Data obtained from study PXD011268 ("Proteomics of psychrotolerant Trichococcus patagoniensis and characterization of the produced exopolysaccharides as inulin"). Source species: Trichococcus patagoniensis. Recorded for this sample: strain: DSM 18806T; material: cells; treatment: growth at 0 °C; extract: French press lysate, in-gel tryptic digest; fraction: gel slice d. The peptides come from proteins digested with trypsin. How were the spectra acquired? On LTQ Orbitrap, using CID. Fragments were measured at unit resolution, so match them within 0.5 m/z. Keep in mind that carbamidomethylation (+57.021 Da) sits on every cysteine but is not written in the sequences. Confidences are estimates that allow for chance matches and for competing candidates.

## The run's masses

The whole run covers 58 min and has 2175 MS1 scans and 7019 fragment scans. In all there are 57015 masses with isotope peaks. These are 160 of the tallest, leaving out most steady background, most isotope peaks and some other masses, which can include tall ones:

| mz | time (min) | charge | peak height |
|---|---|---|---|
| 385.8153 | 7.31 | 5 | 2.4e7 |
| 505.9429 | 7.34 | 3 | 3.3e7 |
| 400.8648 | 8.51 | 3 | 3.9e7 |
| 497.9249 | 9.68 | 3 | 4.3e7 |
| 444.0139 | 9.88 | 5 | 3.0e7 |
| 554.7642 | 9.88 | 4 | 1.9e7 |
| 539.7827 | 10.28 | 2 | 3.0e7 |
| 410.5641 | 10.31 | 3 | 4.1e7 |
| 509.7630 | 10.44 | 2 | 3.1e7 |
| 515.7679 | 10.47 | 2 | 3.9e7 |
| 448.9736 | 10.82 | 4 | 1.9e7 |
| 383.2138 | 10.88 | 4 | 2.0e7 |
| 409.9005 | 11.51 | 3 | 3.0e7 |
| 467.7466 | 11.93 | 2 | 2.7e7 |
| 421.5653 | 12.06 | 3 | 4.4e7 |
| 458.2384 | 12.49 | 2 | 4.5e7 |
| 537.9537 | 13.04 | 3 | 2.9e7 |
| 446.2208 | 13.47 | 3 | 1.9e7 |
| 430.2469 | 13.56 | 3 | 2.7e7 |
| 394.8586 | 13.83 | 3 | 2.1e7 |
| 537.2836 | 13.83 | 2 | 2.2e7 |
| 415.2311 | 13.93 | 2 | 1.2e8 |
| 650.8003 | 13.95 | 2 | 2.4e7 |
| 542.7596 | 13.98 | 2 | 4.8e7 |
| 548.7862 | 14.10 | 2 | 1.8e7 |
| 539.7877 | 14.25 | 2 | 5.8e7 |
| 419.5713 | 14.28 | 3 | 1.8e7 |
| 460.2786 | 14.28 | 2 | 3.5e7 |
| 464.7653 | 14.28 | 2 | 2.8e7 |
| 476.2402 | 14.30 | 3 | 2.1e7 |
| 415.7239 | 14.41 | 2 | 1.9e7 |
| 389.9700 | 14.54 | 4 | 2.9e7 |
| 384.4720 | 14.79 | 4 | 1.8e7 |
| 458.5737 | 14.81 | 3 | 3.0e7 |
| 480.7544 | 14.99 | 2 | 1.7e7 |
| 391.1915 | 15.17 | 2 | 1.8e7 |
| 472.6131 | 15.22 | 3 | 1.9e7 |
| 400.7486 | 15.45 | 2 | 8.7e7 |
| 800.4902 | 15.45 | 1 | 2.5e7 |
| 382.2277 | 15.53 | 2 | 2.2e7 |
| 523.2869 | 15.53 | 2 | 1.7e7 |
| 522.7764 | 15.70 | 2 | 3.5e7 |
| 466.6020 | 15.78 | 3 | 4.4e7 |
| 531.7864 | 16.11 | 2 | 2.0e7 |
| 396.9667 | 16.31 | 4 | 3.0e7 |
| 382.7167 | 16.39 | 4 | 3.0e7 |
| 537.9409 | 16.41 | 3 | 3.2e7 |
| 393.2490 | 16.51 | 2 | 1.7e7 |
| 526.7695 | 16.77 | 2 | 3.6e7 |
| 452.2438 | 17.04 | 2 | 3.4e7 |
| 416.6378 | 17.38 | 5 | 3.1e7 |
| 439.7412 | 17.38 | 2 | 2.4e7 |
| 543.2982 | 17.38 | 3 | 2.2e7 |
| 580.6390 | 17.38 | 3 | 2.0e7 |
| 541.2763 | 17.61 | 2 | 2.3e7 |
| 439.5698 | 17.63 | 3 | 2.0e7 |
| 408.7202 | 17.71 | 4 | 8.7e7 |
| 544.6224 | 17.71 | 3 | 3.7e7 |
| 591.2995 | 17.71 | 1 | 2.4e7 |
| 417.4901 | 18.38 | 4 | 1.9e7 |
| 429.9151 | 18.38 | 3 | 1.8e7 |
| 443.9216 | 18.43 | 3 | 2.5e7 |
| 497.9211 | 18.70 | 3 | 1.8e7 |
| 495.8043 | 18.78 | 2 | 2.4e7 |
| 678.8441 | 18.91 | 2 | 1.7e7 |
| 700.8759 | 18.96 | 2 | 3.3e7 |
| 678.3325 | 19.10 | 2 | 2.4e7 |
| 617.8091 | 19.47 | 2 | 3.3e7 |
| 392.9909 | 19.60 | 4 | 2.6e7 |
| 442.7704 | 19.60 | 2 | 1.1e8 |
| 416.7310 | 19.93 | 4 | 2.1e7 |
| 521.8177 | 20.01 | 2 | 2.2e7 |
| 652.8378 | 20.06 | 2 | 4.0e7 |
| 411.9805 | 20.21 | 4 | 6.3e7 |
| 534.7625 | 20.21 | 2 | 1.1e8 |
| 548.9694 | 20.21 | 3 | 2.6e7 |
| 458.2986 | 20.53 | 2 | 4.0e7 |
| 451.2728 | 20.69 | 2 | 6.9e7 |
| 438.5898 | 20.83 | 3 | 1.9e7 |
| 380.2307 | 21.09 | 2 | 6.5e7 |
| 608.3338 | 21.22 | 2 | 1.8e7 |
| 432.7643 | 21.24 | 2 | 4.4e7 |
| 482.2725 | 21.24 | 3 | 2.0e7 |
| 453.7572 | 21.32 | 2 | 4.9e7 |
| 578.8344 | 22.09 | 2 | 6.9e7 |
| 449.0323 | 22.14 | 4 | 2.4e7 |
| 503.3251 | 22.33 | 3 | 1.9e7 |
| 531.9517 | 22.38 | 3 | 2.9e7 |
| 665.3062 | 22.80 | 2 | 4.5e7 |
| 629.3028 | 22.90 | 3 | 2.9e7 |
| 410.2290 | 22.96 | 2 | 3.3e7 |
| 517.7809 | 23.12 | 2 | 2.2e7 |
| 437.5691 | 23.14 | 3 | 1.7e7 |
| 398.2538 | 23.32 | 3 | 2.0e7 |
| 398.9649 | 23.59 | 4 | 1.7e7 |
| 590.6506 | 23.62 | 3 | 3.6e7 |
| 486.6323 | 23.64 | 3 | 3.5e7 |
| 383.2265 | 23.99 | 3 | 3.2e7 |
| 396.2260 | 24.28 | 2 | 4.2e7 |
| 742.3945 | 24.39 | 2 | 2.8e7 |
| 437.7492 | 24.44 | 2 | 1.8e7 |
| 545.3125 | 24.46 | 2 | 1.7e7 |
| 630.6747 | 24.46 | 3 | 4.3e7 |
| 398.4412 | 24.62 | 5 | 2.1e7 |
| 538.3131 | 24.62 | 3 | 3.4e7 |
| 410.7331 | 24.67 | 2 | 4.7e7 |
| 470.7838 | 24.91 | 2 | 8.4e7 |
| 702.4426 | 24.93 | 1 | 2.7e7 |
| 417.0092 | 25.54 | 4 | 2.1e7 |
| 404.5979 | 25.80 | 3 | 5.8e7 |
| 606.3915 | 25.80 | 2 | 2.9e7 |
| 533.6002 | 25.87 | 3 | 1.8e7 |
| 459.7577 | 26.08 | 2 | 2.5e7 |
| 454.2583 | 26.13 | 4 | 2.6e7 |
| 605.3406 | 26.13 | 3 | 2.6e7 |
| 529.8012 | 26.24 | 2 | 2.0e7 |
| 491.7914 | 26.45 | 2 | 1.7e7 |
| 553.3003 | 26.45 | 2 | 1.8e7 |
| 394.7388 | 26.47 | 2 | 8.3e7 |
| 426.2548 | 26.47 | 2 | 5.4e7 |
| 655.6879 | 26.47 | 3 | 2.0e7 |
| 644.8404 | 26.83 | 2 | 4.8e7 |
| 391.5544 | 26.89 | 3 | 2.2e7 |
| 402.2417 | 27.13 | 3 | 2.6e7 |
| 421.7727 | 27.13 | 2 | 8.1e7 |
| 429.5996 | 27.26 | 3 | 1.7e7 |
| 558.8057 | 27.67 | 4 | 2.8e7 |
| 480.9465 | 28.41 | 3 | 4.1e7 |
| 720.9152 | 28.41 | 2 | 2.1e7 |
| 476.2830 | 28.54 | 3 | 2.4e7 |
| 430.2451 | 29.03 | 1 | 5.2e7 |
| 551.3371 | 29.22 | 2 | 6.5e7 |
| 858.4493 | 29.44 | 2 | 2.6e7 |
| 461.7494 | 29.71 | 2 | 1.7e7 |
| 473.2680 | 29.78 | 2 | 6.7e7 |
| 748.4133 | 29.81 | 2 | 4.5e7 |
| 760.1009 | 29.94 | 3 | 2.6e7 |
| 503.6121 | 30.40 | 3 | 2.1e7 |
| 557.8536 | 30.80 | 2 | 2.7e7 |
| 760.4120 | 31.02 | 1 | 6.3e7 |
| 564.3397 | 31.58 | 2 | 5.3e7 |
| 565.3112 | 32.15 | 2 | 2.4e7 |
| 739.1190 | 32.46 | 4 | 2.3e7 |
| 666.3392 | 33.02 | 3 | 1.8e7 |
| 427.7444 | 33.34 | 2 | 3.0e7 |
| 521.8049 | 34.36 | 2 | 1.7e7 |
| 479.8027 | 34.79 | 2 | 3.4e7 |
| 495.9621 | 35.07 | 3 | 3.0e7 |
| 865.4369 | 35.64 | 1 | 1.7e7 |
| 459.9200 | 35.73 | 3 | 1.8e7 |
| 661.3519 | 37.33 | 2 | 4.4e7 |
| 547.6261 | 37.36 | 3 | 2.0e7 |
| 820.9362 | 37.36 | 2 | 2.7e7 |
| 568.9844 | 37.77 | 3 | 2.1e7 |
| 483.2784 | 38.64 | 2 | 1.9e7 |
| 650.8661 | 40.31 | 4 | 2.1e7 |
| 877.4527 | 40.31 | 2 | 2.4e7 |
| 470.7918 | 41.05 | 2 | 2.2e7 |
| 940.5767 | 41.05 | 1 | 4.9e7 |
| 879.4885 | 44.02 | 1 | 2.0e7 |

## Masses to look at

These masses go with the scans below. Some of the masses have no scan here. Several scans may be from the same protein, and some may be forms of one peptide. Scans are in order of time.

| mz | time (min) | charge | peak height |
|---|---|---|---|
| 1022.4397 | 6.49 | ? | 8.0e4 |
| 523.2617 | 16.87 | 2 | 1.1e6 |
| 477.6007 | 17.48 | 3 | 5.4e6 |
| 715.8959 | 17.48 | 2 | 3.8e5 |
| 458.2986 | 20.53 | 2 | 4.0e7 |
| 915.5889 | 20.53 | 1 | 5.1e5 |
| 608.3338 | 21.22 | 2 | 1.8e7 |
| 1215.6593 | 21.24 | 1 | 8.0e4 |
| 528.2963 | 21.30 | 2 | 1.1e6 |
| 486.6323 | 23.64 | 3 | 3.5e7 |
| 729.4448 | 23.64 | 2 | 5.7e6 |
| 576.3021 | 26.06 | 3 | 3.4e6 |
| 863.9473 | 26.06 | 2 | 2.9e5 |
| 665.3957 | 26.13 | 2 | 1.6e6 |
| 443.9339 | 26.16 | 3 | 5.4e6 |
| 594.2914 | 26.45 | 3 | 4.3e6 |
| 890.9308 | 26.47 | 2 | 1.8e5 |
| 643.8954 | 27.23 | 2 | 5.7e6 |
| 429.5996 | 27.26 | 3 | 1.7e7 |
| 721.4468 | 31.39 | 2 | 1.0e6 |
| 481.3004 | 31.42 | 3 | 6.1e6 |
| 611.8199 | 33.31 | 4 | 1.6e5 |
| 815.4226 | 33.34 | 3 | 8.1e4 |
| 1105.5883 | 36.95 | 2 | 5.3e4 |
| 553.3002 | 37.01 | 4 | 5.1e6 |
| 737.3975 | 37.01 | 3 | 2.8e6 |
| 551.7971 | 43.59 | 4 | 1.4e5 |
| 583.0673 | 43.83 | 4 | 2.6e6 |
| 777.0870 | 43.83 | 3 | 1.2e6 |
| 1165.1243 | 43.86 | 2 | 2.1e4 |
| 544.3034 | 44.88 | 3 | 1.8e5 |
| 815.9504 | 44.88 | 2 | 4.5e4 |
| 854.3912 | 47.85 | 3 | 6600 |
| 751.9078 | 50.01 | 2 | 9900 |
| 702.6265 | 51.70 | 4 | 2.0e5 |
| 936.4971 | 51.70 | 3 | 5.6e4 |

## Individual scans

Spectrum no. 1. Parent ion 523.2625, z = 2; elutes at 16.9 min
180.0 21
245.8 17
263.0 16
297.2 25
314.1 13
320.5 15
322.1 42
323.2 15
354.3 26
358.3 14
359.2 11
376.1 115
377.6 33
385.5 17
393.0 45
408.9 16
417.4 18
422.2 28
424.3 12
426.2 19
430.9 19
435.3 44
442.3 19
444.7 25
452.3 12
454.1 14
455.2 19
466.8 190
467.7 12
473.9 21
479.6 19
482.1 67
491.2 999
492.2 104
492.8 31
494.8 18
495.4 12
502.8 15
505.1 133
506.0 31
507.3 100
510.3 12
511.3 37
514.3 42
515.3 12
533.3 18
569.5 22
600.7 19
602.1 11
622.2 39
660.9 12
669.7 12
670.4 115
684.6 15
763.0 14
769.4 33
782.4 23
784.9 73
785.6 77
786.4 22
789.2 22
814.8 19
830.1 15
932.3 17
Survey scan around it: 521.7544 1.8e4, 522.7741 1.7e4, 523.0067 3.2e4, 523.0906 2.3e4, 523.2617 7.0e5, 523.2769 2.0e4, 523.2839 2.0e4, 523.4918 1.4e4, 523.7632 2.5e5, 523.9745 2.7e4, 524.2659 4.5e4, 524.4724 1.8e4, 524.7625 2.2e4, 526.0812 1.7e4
Top candidate: IM(ox)DYGKFR
Confidence in the match: 98%
Interpreted peaks:
322.1	y2
376.1	b3
466.8	y7^2
507.3	y4
511.3	a4
514.3	precursor-H2O^2
670.4	y5

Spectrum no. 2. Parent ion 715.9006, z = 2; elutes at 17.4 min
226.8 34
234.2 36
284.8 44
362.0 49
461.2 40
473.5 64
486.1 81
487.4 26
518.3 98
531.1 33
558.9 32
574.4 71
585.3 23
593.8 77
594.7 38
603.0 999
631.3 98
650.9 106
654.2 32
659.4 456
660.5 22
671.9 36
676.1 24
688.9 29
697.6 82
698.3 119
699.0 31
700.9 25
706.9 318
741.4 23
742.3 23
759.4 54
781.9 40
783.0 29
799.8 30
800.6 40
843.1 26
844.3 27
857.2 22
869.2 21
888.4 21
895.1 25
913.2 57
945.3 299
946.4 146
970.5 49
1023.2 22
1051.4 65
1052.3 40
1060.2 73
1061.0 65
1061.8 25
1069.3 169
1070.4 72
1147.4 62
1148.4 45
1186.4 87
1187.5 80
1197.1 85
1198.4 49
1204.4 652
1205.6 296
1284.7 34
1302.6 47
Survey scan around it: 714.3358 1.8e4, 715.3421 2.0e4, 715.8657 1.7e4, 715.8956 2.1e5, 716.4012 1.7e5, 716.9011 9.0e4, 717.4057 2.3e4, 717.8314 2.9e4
Top candidate: IIGSDGEQLGVKSK
Confidence in the match: 99%
Interpreted peaks:
234.2	y2
362.0	y3
461.2	y4
486.1	b5
518.3	y5
603.0	y12^2
631.3	y6
654.2	b7-H2O
659.4	y13^2
706.9	precursor-H2O^2
741.4	y7-H2O
742.3	y7-NH3
759.4	y7
888.4	y8
913.2	b9
945.3	y9
946.4	y9+i
970.5	b10
1051.4	b11-H2O
1069.3	b11
1070.4	b11+i
1147.4	y11
1148.4	y11+i
1186.4	y12-H2O
1187.5	y12-H2O+i
1204.4	y12
1205.6	y12+i
1284.7	b13

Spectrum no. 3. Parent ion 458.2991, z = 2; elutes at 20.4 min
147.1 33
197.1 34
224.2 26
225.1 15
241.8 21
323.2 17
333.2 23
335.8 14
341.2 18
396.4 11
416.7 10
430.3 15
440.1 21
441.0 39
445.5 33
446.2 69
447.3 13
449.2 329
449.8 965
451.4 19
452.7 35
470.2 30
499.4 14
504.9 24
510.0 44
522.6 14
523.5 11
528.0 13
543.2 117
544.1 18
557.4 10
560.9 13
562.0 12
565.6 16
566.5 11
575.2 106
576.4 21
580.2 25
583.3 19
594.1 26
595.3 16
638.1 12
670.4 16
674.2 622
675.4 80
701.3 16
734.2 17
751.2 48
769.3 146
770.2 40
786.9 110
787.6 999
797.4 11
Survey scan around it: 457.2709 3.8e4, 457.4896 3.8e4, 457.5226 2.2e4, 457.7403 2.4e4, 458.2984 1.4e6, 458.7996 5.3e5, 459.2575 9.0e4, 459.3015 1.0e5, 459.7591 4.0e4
Top candidate: KLVELSVK
Confidence in the match: 99%
Interpreted peaks:
147.1	y1
333.2	y3
446.2	y4
447.3	y4+i
449.2	precursor-H2O^2
470.2	b4
575.2	y5
576.4	y5+i
674.2	y6
675.4	y6+i
751.2	b7-H2O
769.3	b7
770.2	b7+i
787.6	y7

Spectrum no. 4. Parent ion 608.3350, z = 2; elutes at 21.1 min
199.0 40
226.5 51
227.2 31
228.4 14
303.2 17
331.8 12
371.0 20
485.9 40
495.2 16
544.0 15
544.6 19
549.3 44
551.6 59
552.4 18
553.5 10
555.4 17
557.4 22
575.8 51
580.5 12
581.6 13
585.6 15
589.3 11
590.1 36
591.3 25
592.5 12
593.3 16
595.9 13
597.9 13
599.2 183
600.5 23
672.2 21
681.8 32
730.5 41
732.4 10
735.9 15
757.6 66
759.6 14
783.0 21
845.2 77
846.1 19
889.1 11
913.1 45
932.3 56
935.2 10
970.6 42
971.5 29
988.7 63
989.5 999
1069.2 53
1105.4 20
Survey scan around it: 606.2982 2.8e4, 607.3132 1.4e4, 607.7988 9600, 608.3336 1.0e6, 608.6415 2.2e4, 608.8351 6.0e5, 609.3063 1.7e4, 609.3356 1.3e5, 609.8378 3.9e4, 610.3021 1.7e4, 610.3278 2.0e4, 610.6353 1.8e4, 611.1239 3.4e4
Relative to scan 2, this peptide measures about 215.13 Da lighter. The peaks in common include scan 2's b9. Moved by the same mass, divided by the ion's charge: that scan's y11 to 932.3 (y9 here), y12 to 989.5 (y10 here), y13^2 to 551.6 (y11^2 here).
Top candidate: IIGSDGEQLGVK
Confidence in the match: 99%
Interpreted peaks:
199.0	a2
227.2	b2
371.0	b4
551.6	y11^2
599.2	precursor-H2O^2
672.2	b7
845.2	y8
846.1	y8+i
913.1	b9
932.3	y9
989.5	y10

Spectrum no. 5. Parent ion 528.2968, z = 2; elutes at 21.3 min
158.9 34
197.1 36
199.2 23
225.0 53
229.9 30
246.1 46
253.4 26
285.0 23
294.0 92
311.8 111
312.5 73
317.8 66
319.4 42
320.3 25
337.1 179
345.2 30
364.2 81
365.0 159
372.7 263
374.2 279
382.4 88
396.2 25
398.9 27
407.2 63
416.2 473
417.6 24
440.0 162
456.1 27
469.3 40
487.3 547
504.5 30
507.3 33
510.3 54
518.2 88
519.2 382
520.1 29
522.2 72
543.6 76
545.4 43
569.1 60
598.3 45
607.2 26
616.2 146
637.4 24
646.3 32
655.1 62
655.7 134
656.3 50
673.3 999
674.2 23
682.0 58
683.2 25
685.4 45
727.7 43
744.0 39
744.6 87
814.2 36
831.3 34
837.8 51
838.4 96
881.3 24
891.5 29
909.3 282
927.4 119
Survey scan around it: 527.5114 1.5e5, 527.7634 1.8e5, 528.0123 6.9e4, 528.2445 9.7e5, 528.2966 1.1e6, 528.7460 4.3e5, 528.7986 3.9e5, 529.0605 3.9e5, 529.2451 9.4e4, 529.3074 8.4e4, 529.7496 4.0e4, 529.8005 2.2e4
Top candidate: (pyro)-QISAGELRAK
Confidence in the match: 99%
Interpreted peaks:
197.1	a2
225.0	b2
294.0	b3-H2O
311.8	b3
337.1	y6^2
365.0	b4-H2O
372.7	y7^2
374.2	y3
416.2	y8^2
440.0	b5
469.3	y4-H2O
487.3	y4
519.2	precursor-H2O^2
569.1	b6
598.3	y5-H2O
616.2	y5
656.3	y6-NH3
673.3	y6
674.2	y6+i
744.6	y7
831.3	y8
838.4	b8
891.5	b9-H2O
909.3	b9
927.4	y9-NH3

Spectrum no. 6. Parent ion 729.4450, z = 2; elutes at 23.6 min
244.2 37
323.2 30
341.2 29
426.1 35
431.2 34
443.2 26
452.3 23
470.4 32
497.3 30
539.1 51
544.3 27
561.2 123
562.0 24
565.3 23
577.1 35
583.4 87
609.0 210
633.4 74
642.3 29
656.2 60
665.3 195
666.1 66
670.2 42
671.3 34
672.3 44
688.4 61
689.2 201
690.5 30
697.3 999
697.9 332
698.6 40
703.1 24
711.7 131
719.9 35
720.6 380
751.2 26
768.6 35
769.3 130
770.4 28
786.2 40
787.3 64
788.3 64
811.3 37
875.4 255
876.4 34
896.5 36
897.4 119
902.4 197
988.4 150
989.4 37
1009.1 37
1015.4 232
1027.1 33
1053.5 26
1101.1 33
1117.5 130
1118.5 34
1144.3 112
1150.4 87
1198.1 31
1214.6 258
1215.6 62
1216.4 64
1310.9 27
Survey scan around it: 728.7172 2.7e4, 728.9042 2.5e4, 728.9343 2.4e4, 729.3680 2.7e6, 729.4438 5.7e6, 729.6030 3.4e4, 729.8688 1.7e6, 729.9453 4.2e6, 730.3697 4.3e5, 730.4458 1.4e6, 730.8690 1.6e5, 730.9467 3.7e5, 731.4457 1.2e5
Compared with scan 3, the neutral mass is about 542.29 Da heavier. Recurring here: scan 3's b7. Shifted by that mass: scan 3's y1 to 689.2 (y6 here), y3 to 875.4 (y8 here), y4 to 988.4 (y9 here), y5 to 1117.5 (y10 here).
Top candidate: KLVELSVKGM(ox)LPK
Confidence in the match: 99%
Interpreted peaks:
323.2	b3-H2O
341.2	b3
452.3	b4-H2O
561.2	y5
562.0	y5+i
565.3	b5-H2O
583.4	b5
609.0	y11^2
642.3	a6
665.3	y12^2
670.2	b6
672.3	y6-NH3
689.2	y6
720.6	precursor-H2O^2
769.3	b7
875.4	y8
876.4	y8+i
897.4	b8
988.4	y9
989.4	y9+i
1117.5	y10
1118.5	y10+i
1214.6	b11
1215.6	b11+i

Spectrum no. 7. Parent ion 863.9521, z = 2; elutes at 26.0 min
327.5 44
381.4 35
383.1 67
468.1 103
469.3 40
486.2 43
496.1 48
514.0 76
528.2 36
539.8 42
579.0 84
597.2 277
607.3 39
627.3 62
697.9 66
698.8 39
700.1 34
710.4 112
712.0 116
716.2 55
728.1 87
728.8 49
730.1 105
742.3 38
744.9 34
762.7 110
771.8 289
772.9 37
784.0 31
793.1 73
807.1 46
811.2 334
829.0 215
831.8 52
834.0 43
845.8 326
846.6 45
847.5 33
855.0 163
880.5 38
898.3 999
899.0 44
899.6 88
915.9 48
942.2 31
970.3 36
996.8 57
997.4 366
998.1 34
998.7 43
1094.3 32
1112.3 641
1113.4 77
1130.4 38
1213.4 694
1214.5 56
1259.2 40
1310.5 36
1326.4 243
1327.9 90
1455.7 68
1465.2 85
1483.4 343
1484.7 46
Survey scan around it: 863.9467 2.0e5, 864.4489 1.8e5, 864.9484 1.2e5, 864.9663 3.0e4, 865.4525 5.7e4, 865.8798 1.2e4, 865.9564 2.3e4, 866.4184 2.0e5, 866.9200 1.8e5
Top candidate: LASELTDVSTIESHPK
Confidence in the match: 99%
Interpreted peaks:
383.1	b4-H2O
468.1	y4
469.3	y4+i
486.2	a5
496.1	b5-H2O
514.0	b5
579.0	y5-H2O
597.2	y5 or b6-H2O
607.3	y11^2
710.4	y6
712.0	b7-H2O
728.1	y13^2
730.1	b7
762.7	y14-H2O^2
771.8	y14^2
811.2	y7
829.0	b8
855.0	precursor-H2O^2
898.3	y8
997.4	y9
1094.3	y10-H2O
1112.3	y10
1113.4	y10+i
1130.4	b11
1213.4	y11
1214.5	y11+i
1326.4	y12
1483.4	b14

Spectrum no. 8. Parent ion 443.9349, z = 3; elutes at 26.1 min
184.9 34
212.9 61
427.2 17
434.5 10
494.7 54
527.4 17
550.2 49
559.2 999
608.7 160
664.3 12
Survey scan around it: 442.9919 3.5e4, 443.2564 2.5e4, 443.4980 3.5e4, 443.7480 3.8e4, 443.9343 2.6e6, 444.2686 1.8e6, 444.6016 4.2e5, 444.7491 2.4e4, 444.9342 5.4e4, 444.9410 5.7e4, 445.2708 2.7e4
Top candidate: LVELSVKGM(ox)LPK
Confidence in the match: 90%
Interpreted peaks:
494.7	y9^2
550.2	y10-H2O^2
559.2	y10^2
608.7	y11^2

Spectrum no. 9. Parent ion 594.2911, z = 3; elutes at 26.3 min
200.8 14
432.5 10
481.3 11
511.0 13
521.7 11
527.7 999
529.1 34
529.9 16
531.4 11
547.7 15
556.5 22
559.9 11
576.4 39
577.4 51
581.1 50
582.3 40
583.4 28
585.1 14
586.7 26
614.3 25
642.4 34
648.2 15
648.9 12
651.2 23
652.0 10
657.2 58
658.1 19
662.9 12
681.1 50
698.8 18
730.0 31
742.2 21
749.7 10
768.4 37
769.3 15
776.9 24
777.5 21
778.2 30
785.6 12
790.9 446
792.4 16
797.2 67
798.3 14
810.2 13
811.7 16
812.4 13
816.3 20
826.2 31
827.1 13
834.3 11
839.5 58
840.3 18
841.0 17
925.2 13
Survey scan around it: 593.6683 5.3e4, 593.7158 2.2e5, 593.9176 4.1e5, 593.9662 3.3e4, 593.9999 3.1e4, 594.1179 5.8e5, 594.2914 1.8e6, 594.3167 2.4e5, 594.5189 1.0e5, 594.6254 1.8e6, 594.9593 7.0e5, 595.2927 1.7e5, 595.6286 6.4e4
Top candidate: LSPSIDENDFQTKMR
Confidence in the match: 99%
Interpreted peaks:
527.7	y13^3
642.4	y10^2
790.9	y13^2

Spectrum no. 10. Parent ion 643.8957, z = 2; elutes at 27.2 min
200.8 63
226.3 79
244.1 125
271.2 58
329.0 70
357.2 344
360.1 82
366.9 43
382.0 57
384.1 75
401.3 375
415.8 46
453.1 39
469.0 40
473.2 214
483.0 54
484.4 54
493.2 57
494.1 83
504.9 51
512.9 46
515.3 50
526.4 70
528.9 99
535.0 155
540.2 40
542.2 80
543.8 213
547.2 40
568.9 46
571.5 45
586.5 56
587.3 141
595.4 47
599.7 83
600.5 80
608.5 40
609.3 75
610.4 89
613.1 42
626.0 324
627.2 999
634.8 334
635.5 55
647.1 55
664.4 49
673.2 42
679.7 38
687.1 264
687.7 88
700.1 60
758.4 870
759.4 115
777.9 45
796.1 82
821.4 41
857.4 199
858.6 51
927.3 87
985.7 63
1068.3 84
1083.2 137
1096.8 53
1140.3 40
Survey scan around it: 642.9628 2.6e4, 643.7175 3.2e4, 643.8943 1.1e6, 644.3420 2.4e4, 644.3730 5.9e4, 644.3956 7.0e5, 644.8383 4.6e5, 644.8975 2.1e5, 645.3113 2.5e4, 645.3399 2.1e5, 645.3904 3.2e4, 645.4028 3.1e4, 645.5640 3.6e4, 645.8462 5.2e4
Top candidate: LSTQVATILRGK
Confidence in the match: 99%
Interpreted peaks:
200.8	b2
360.1	y3
473.2	y4
493.2	y9^2
528.9	b5
542.2	b10^2
543.8	y10^2
587.3	y11^2
634.8	precursor-H2O^2
673.2	a7
687.1	y6
758.4	y7
759.4	y7+i
796.1	b8-H2O
857.4	y8
927.3	b9
1068.3	y10-H2O
1083.2	b10

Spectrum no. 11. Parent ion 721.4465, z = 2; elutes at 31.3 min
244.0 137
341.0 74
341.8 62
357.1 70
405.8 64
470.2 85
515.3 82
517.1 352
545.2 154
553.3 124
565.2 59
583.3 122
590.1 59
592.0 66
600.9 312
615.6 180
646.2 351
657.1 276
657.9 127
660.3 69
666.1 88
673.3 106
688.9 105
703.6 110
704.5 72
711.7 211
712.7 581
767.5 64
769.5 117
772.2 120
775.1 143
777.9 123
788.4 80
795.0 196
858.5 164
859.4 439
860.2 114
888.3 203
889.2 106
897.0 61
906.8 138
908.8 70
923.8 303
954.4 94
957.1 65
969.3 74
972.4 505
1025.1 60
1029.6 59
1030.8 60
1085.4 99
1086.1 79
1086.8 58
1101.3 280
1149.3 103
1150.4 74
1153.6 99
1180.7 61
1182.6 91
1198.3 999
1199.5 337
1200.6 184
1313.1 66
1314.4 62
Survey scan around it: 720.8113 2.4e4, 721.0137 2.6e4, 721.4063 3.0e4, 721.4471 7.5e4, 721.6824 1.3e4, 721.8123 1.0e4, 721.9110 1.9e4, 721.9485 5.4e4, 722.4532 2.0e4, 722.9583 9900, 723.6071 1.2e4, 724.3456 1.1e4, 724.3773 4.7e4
Relative to scan 6, this peptide measures about 16.00 Da lighter. The peaks in common include that scan's b3, b5 and b7. Shifted by that mass: scan 6's b11 to 1198.3, y5 to 545.2, y6 to 673.3, y8 to 859.4, y9 to 972.4.
Top candidate: KLVELSVKGMLPK
Confidence in the match: 99%
Interpreted peaks:
244.0	y2
341.0	b3
357.1	y3
470.2	b4
545.2	y5
565.2	b5-H2O
583.3	b5
600.9	y11^2
657.1	y12^2
673.3	y6
712.7	precursor-H2O^2
769.5	b7
772.2	y7
859.4	y8
860.2	y8+i
954.4	b9
972.4	y9
1085.4	b10
1101.3	y10
1180.7	b11-H2O
1182.6	y11-H2O
1198.3	b11

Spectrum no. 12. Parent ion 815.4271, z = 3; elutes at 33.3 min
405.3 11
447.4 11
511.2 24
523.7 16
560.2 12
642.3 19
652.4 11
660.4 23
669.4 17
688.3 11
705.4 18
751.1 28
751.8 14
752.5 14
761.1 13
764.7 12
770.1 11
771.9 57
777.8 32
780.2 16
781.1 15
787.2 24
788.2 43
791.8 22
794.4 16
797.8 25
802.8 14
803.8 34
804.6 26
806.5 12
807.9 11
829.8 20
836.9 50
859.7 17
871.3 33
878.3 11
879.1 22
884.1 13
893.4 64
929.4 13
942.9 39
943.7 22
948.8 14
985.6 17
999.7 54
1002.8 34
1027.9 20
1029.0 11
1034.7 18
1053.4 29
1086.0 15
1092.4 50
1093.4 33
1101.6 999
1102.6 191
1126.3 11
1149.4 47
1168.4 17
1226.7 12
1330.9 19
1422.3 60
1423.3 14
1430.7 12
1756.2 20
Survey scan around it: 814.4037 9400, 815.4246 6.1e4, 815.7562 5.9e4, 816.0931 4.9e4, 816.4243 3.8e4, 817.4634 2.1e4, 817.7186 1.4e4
Top candidate: NKPTFTPHVDTGDYVIVINADK
Confidence in the match: 99%
Interpreted peaks:
787.2	b14^2
829.8	y15^2
836.9	b15^2
871.3	y8
893.4	b16^2
942.9	b17^2
1002.8	y18^2
1053.4	y19^2
1101.6	y20^2

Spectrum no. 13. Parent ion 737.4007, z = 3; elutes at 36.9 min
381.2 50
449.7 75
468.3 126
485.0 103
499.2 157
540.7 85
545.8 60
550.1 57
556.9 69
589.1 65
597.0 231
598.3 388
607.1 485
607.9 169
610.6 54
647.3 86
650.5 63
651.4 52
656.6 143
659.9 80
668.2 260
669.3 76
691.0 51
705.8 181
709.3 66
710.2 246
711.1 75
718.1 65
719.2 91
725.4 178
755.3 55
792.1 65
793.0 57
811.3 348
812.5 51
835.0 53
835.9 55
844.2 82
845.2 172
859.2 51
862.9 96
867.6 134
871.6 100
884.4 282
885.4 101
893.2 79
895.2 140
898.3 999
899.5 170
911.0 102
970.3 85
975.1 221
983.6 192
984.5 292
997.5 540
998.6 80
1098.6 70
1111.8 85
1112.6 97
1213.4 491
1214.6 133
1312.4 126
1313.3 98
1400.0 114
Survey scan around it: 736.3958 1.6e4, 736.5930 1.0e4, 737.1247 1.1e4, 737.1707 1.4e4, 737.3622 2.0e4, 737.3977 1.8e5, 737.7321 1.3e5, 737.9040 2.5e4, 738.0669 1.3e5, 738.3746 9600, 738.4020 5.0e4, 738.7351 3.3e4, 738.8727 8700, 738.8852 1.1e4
Compared with scan 7, this peptide measures about 483.29 Da heavier. Shared peaks include scan 7's y4, y6, y7, y8 and y10. Shifted by that mass: that scan's b8 to 1312.4 (b12 here).
Top candidate: VLDRLASELTDVSTIESHPK
Confidence in the match: 99%
Interpreted peaks:
381.2	y3
449.7	y8^2
468.3	y4
499.2	b9^2 or y9^2
540.7	b10-H2O^2
556.9	y10^2
597.0	y5
598.3	b11-H2O^2 or y11-H2O^2
607.1	y11^2 or b11^2
656.6	b12^2 or b18^3
668.2	b6
669.3	b6+i
710.2	y6
711.1	y6+i
719.2	y13-H2O^2
755.3	b7
811.3	y7
812.5	y7+i
862.9	b16-H2O^2
871.6	b16^2
884.4	b8
885.4	b8+i
898.3	y8
997.5	y9 or b9
1098.6	b10
1112.6	y10
1213.4	y11 or b11
1312.4	b12
1313.3	b12+i

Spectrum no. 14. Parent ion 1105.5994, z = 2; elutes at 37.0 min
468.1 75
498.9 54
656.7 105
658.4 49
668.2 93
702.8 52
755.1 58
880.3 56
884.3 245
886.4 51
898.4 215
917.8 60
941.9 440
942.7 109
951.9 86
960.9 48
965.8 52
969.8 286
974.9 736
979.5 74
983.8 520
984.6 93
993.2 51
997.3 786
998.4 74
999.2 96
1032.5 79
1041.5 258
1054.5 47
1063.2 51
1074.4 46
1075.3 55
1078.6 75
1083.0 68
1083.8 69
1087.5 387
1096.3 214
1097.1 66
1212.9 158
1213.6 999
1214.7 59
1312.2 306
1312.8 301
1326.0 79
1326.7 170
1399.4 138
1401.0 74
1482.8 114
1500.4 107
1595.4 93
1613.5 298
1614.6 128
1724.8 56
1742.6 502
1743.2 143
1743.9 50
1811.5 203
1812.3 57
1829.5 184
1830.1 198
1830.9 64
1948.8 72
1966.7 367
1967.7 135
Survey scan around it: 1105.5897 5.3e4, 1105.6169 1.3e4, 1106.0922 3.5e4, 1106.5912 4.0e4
Same neutral mass as scan 13, in a different charge state and at about the same time. Recurring here: that scan's b6, b7, b8, b12, y4 and y8.
Top candidate: VLDRLASELTDVSTIESHPK
Confidence in the match: 99%
Interpreted peaks:
468.1	y4
656.7	b12^2
668.2	b6
755.1	b7
880.3	y8-H2O
884.3	b8
898.4	y8
941.9	y17^2
974.9	b18-H2O^2
983.8	b18^2
997.3	y9 or b9
999.2	y18^2
1032.5	b19^2
1096.3	precursor-H2O^2
1213.6	y11
1214.7	y11+i
1312.2	b12
1326.7	y12
1399.4	b13
1500.4	b14
1613.5	y15 or b15
1724.8	b16-H2O
1742.6	b16
1811.5	b17-H2O
1948.8	b18-H2O
1966.7	b18
1967.7	b18+i

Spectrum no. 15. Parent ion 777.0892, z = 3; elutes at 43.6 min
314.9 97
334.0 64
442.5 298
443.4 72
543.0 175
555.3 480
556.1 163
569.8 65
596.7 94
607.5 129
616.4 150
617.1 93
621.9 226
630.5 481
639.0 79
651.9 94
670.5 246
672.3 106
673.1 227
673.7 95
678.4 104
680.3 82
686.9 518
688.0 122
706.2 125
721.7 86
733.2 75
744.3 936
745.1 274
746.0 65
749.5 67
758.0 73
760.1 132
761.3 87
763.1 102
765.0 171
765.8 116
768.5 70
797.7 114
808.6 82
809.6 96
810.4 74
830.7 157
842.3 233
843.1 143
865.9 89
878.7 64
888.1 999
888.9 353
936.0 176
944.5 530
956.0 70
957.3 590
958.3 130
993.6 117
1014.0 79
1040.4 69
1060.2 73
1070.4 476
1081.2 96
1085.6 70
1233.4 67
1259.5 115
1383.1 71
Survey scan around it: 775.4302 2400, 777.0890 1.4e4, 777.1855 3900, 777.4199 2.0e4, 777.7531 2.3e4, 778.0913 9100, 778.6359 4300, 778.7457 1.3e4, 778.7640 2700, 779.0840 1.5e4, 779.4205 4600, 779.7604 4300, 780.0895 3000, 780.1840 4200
Top candidate: ANEIDRKWFVIDATDIPLGR
Confidence in the match: 90%
Interpreted peaks:
314.9	b3
543.0	b5
555.3	y5
556.1	y5+i
630.5	b10^2
670.5	y6
672.3	y17^3
686.9	b11^2
744.3	b12^2
830.7	b14^2
842.3	y8
878.7	b15-H2O^2
888.1	b15^2
944.5	b16^2
957.3	y9
958.3	y9+i
1040.4	b18-H2O^2
1070.4	y10
1259.5	b10

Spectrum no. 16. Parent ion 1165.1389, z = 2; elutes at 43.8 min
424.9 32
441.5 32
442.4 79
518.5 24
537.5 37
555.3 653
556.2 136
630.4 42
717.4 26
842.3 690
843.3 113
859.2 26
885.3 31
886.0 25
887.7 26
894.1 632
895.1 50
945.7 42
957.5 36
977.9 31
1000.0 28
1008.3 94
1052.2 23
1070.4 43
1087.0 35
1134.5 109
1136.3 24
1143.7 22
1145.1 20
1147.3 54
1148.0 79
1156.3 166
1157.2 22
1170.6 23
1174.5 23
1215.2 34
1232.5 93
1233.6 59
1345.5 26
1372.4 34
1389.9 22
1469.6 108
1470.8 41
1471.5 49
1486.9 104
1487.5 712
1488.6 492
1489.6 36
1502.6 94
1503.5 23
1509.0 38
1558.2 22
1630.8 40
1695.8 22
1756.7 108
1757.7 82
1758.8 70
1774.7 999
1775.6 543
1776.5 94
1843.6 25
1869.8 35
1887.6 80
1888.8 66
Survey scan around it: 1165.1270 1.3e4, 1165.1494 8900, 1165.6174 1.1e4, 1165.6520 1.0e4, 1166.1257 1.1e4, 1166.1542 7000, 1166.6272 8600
Same neutral mass as scan 15, at another charge and at about the same time. Shared peaks include scan 15's y5, y8, y9 and y10.
Top candidate: ANEIDRKWFVIDATDIPLGR
Confidence in the match: 90%
Interpreted peaks:
555.3	y5
556.2	y5+i
842.3	y8
843.3	y8+i
894.1	y15^2
957.5	y9
1008.3	y17^2
1070.4	y10
1372.4	b11
1469.6	b12-H2O
1470.8	b12-H2O+i
1487.5	b12
1488.6	b12+i
1502.6	y13
1503.5	y13+i
1630.8	y14
1756.7	b15-H2O
1774.7	b15
1775.6	b15+i
1869.8	b16-H2O
1887.6	b16
1888.8	b16+i

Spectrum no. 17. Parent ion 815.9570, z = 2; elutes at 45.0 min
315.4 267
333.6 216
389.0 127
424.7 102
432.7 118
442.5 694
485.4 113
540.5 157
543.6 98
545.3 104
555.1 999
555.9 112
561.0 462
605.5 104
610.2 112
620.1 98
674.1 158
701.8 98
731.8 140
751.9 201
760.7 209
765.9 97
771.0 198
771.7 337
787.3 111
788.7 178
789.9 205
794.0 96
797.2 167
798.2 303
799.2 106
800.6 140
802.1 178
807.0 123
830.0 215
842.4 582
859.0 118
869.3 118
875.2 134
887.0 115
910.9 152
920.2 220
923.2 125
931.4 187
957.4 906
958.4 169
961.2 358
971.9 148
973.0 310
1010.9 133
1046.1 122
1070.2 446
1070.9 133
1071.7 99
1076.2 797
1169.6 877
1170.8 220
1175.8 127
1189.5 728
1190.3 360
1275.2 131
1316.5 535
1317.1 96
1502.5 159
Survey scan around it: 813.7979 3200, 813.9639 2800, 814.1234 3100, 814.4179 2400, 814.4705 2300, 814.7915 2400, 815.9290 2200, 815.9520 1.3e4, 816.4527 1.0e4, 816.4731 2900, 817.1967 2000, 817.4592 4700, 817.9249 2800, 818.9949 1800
Compared with scan 15, this peptide measures about 698.35 Da lighter. The peaks in common include scan 15's y5, y8, y9 and y10. Moved by the same mass: that scan's b10 to 561.0 (b4 here).
Top candidate: KWFVIDATDIPLGR
Confidence in the match: 99%
Interpreted peaks:
555.1	y5
555.9	y5+i
561.0	b4
674.1	b5
751.9	y13^2
807.0	precursor-H2O^2
842.4	y8
957.4	y9
958.4	y9+i
961.2	b8
1070.2	y10
1076.2	b9
1169.6	y11
1170.8	y11+i
1189.5	b10
1316.5	y12
1502.5	y13

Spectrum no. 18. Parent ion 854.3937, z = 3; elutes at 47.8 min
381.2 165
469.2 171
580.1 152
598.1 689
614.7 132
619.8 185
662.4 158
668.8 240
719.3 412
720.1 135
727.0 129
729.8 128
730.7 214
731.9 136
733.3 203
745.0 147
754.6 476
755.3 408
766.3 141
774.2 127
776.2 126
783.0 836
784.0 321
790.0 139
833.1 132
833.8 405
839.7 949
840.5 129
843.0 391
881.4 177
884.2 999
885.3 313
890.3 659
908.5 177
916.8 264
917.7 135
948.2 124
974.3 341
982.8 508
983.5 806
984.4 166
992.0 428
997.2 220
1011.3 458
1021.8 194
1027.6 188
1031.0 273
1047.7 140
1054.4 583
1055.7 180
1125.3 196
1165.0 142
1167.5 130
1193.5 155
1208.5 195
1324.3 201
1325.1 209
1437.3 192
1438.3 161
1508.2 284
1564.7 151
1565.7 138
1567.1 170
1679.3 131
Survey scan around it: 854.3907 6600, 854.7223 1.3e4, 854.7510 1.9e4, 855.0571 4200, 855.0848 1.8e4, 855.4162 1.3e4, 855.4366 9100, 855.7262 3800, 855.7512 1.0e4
Top candidate: IDSWLDPFGDSTGDAYQLAQSM(ox)K
Confidence in the match: 90%
Interpreted peaks:
381.2	y3
580.1	y5
614.7	y11^2
745.0	b14-H2O^2
766.3	y14^2
916.8	y17^2
974.3	y18^2 or b8
1031.0	y19^2

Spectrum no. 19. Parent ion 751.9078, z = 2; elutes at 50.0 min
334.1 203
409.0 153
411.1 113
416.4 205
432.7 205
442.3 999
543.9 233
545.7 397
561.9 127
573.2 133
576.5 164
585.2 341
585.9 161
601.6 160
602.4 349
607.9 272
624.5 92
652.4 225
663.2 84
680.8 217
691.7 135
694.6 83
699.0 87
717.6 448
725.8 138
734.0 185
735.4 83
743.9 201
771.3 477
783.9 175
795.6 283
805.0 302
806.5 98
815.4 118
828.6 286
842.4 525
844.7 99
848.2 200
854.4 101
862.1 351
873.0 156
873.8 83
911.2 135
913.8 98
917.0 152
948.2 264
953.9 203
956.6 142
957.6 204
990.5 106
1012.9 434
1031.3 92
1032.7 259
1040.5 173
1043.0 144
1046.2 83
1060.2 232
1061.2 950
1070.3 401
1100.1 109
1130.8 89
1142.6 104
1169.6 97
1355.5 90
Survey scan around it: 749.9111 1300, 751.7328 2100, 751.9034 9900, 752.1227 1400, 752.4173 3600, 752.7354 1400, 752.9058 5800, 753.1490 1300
Against scan 17, the neutral mass is about 128.10 Da lighter. Shared peaks include that scan's y8, y9, y10 and y11. Moved by the same mass: that scan's b9 to 948.2 (b8 here), b10 to 1061.2 (b9 here).
Top candidate: WFVIDATDIPLGR
Confidence in the match: 99%
Interpreted peaks:
334.1	b2
442.3	y4
585.2	y11^2
771.3	y7
842.4	y8
948.2	b8
957.6	y9
1061.2	b9
1070.3	y10
1169.6	y11

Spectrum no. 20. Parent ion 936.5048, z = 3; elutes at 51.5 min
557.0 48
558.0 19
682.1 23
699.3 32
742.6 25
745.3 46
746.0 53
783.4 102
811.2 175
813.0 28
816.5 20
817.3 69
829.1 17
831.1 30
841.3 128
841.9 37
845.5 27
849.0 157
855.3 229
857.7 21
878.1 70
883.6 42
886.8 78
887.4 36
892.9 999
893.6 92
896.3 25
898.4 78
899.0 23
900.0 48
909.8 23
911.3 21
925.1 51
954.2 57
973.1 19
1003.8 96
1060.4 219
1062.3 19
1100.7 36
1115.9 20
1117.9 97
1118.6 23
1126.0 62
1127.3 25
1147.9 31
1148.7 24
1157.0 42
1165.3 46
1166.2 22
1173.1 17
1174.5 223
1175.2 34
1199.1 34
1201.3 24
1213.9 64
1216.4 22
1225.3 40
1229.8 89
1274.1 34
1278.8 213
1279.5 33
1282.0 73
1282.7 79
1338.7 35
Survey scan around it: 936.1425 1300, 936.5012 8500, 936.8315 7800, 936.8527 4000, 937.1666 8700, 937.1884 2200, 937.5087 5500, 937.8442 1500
Top candidate: LHVYGEAVHPHEAQLPEVLDITNLI
Confidence in the match: 99%
Interpreted peaks:
699.3	b6
783.4	y7-H2O or b21^3
841.3	b15^2 or a8
855.3	b23^3
1003.8	b18^2
1060.4	b19^2
1117.9	b20^2
1174.5	b21^2
1225.3	b22^2
1229.8	y22^2

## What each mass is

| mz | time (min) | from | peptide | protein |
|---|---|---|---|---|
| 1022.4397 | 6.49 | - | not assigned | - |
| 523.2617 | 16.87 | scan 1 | IM(ox)DYGKFR | infC |
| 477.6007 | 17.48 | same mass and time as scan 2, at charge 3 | IIGSDGEQLGVKSK | infC |
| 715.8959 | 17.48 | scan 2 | IIGSDGEQLGVKSK | infC |
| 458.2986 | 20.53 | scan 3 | KLVELSVK | rplM |
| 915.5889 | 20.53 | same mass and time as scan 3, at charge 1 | KLVELSVK | rplM |
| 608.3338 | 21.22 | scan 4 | IIGSDGEQLGVK | infC |
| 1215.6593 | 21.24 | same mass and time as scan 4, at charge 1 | IIGSDGEQLGVK | infC |
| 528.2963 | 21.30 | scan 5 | (pyro)-QISAGELRAK | rplM |
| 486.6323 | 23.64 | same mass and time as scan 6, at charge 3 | KLVELSVKGM(ox)LPK | rplM |
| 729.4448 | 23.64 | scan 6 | KLVELSVKGM(ox)LPK | rplM |
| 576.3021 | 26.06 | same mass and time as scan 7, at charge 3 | LASELTDVSTIESHPK | infC |
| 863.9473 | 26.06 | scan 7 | LASELTDVSTIESHPK | infC |
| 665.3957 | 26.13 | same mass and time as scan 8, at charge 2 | LVELSVKGM(ox)LPK | rplM |
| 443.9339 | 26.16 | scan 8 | LVELSVKGM(ox)LPK | rplM |
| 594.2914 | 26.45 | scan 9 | LSPSIDENDFQTKMR | infC |
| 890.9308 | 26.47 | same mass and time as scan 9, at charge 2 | LSPSIDENDFQTKMR | infC |
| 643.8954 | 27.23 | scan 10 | LSTQVATILRGK | rplM |
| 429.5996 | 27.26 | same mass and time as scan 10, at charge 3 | LSTQVATILRGK | rplM |
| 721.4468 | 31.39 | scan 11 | KLVELSVKGMLPK | rplM |
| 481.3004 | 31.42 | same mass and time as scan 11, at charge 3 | KLVELSVKGMLPK | rplM |
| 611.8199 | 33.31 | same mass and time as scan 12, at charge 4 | NKPTFTPHVDTGDYVIVINADK | rplM |
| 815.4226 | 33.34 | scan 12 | NKPTFTPHVDTGDYVIVINADK | rplM |
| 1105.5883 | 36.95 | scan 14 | VLDRLASELTDVSTIESHPK | infC |
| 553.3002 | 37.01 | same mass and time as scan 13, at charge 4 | VLDRLASELTDVSTIESHPK | infC |
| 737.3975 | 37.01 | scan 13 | VLDRLASELTDVSTIESHPK | infC |
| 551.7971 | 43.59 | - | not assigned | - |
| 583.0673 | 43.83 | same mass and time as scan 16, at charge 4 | ANEIDRKWFVIDATDIPLGR | rplM |
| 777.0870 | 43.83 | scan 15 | ANEIDRKWFVIDATDIPLGR | rplM |
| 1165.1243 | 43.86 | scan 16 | ANEIDRKWFVIDATDIPLGR | rplM |
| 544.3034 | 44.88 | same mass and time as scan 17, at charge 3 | KWFVIDATDIPLGR | rplM |
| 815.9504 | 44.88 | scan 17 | KWFVIDATDIPLGR | rplM |
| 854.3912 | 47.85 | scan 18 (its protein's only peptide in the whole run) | IDSWLDPFGDSTGDAYQLAQSM(ox)K | Rod shape determining protein RodA (A0A2T5IIR6) (rests on one peptide) |
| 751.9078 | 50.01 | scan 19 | WFVIDATDIPLGR | rplM |
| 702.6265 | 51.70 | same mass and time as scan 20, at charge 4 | LHVYGEAVHPHEAQLPEVLDITNLI | rplM |
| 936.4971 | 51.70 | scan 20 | LHVYGEAVHPHEAQLPEVLDITNLI | rplM |

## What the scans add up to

- Scans 1, 2, 4, 7, 9, 13 and 14: 6 peptides of Translation initiation factor IF-3 (infC, A0A2T5IQY1). These scans cover residues 14-27, 55-62, 86-100 and 132-151 of its 167 residues.
- Scans 3, 5, 6, 8, 10, 11, 12, 15, 16, 17, 19 and 20: 10 peptides of Large ribosomal subunit protein uL13 (rplM, A0A2T5IHD5). These scans cover residues 9-62, 87-96, 100-112 and 123-147 of its 147 residues.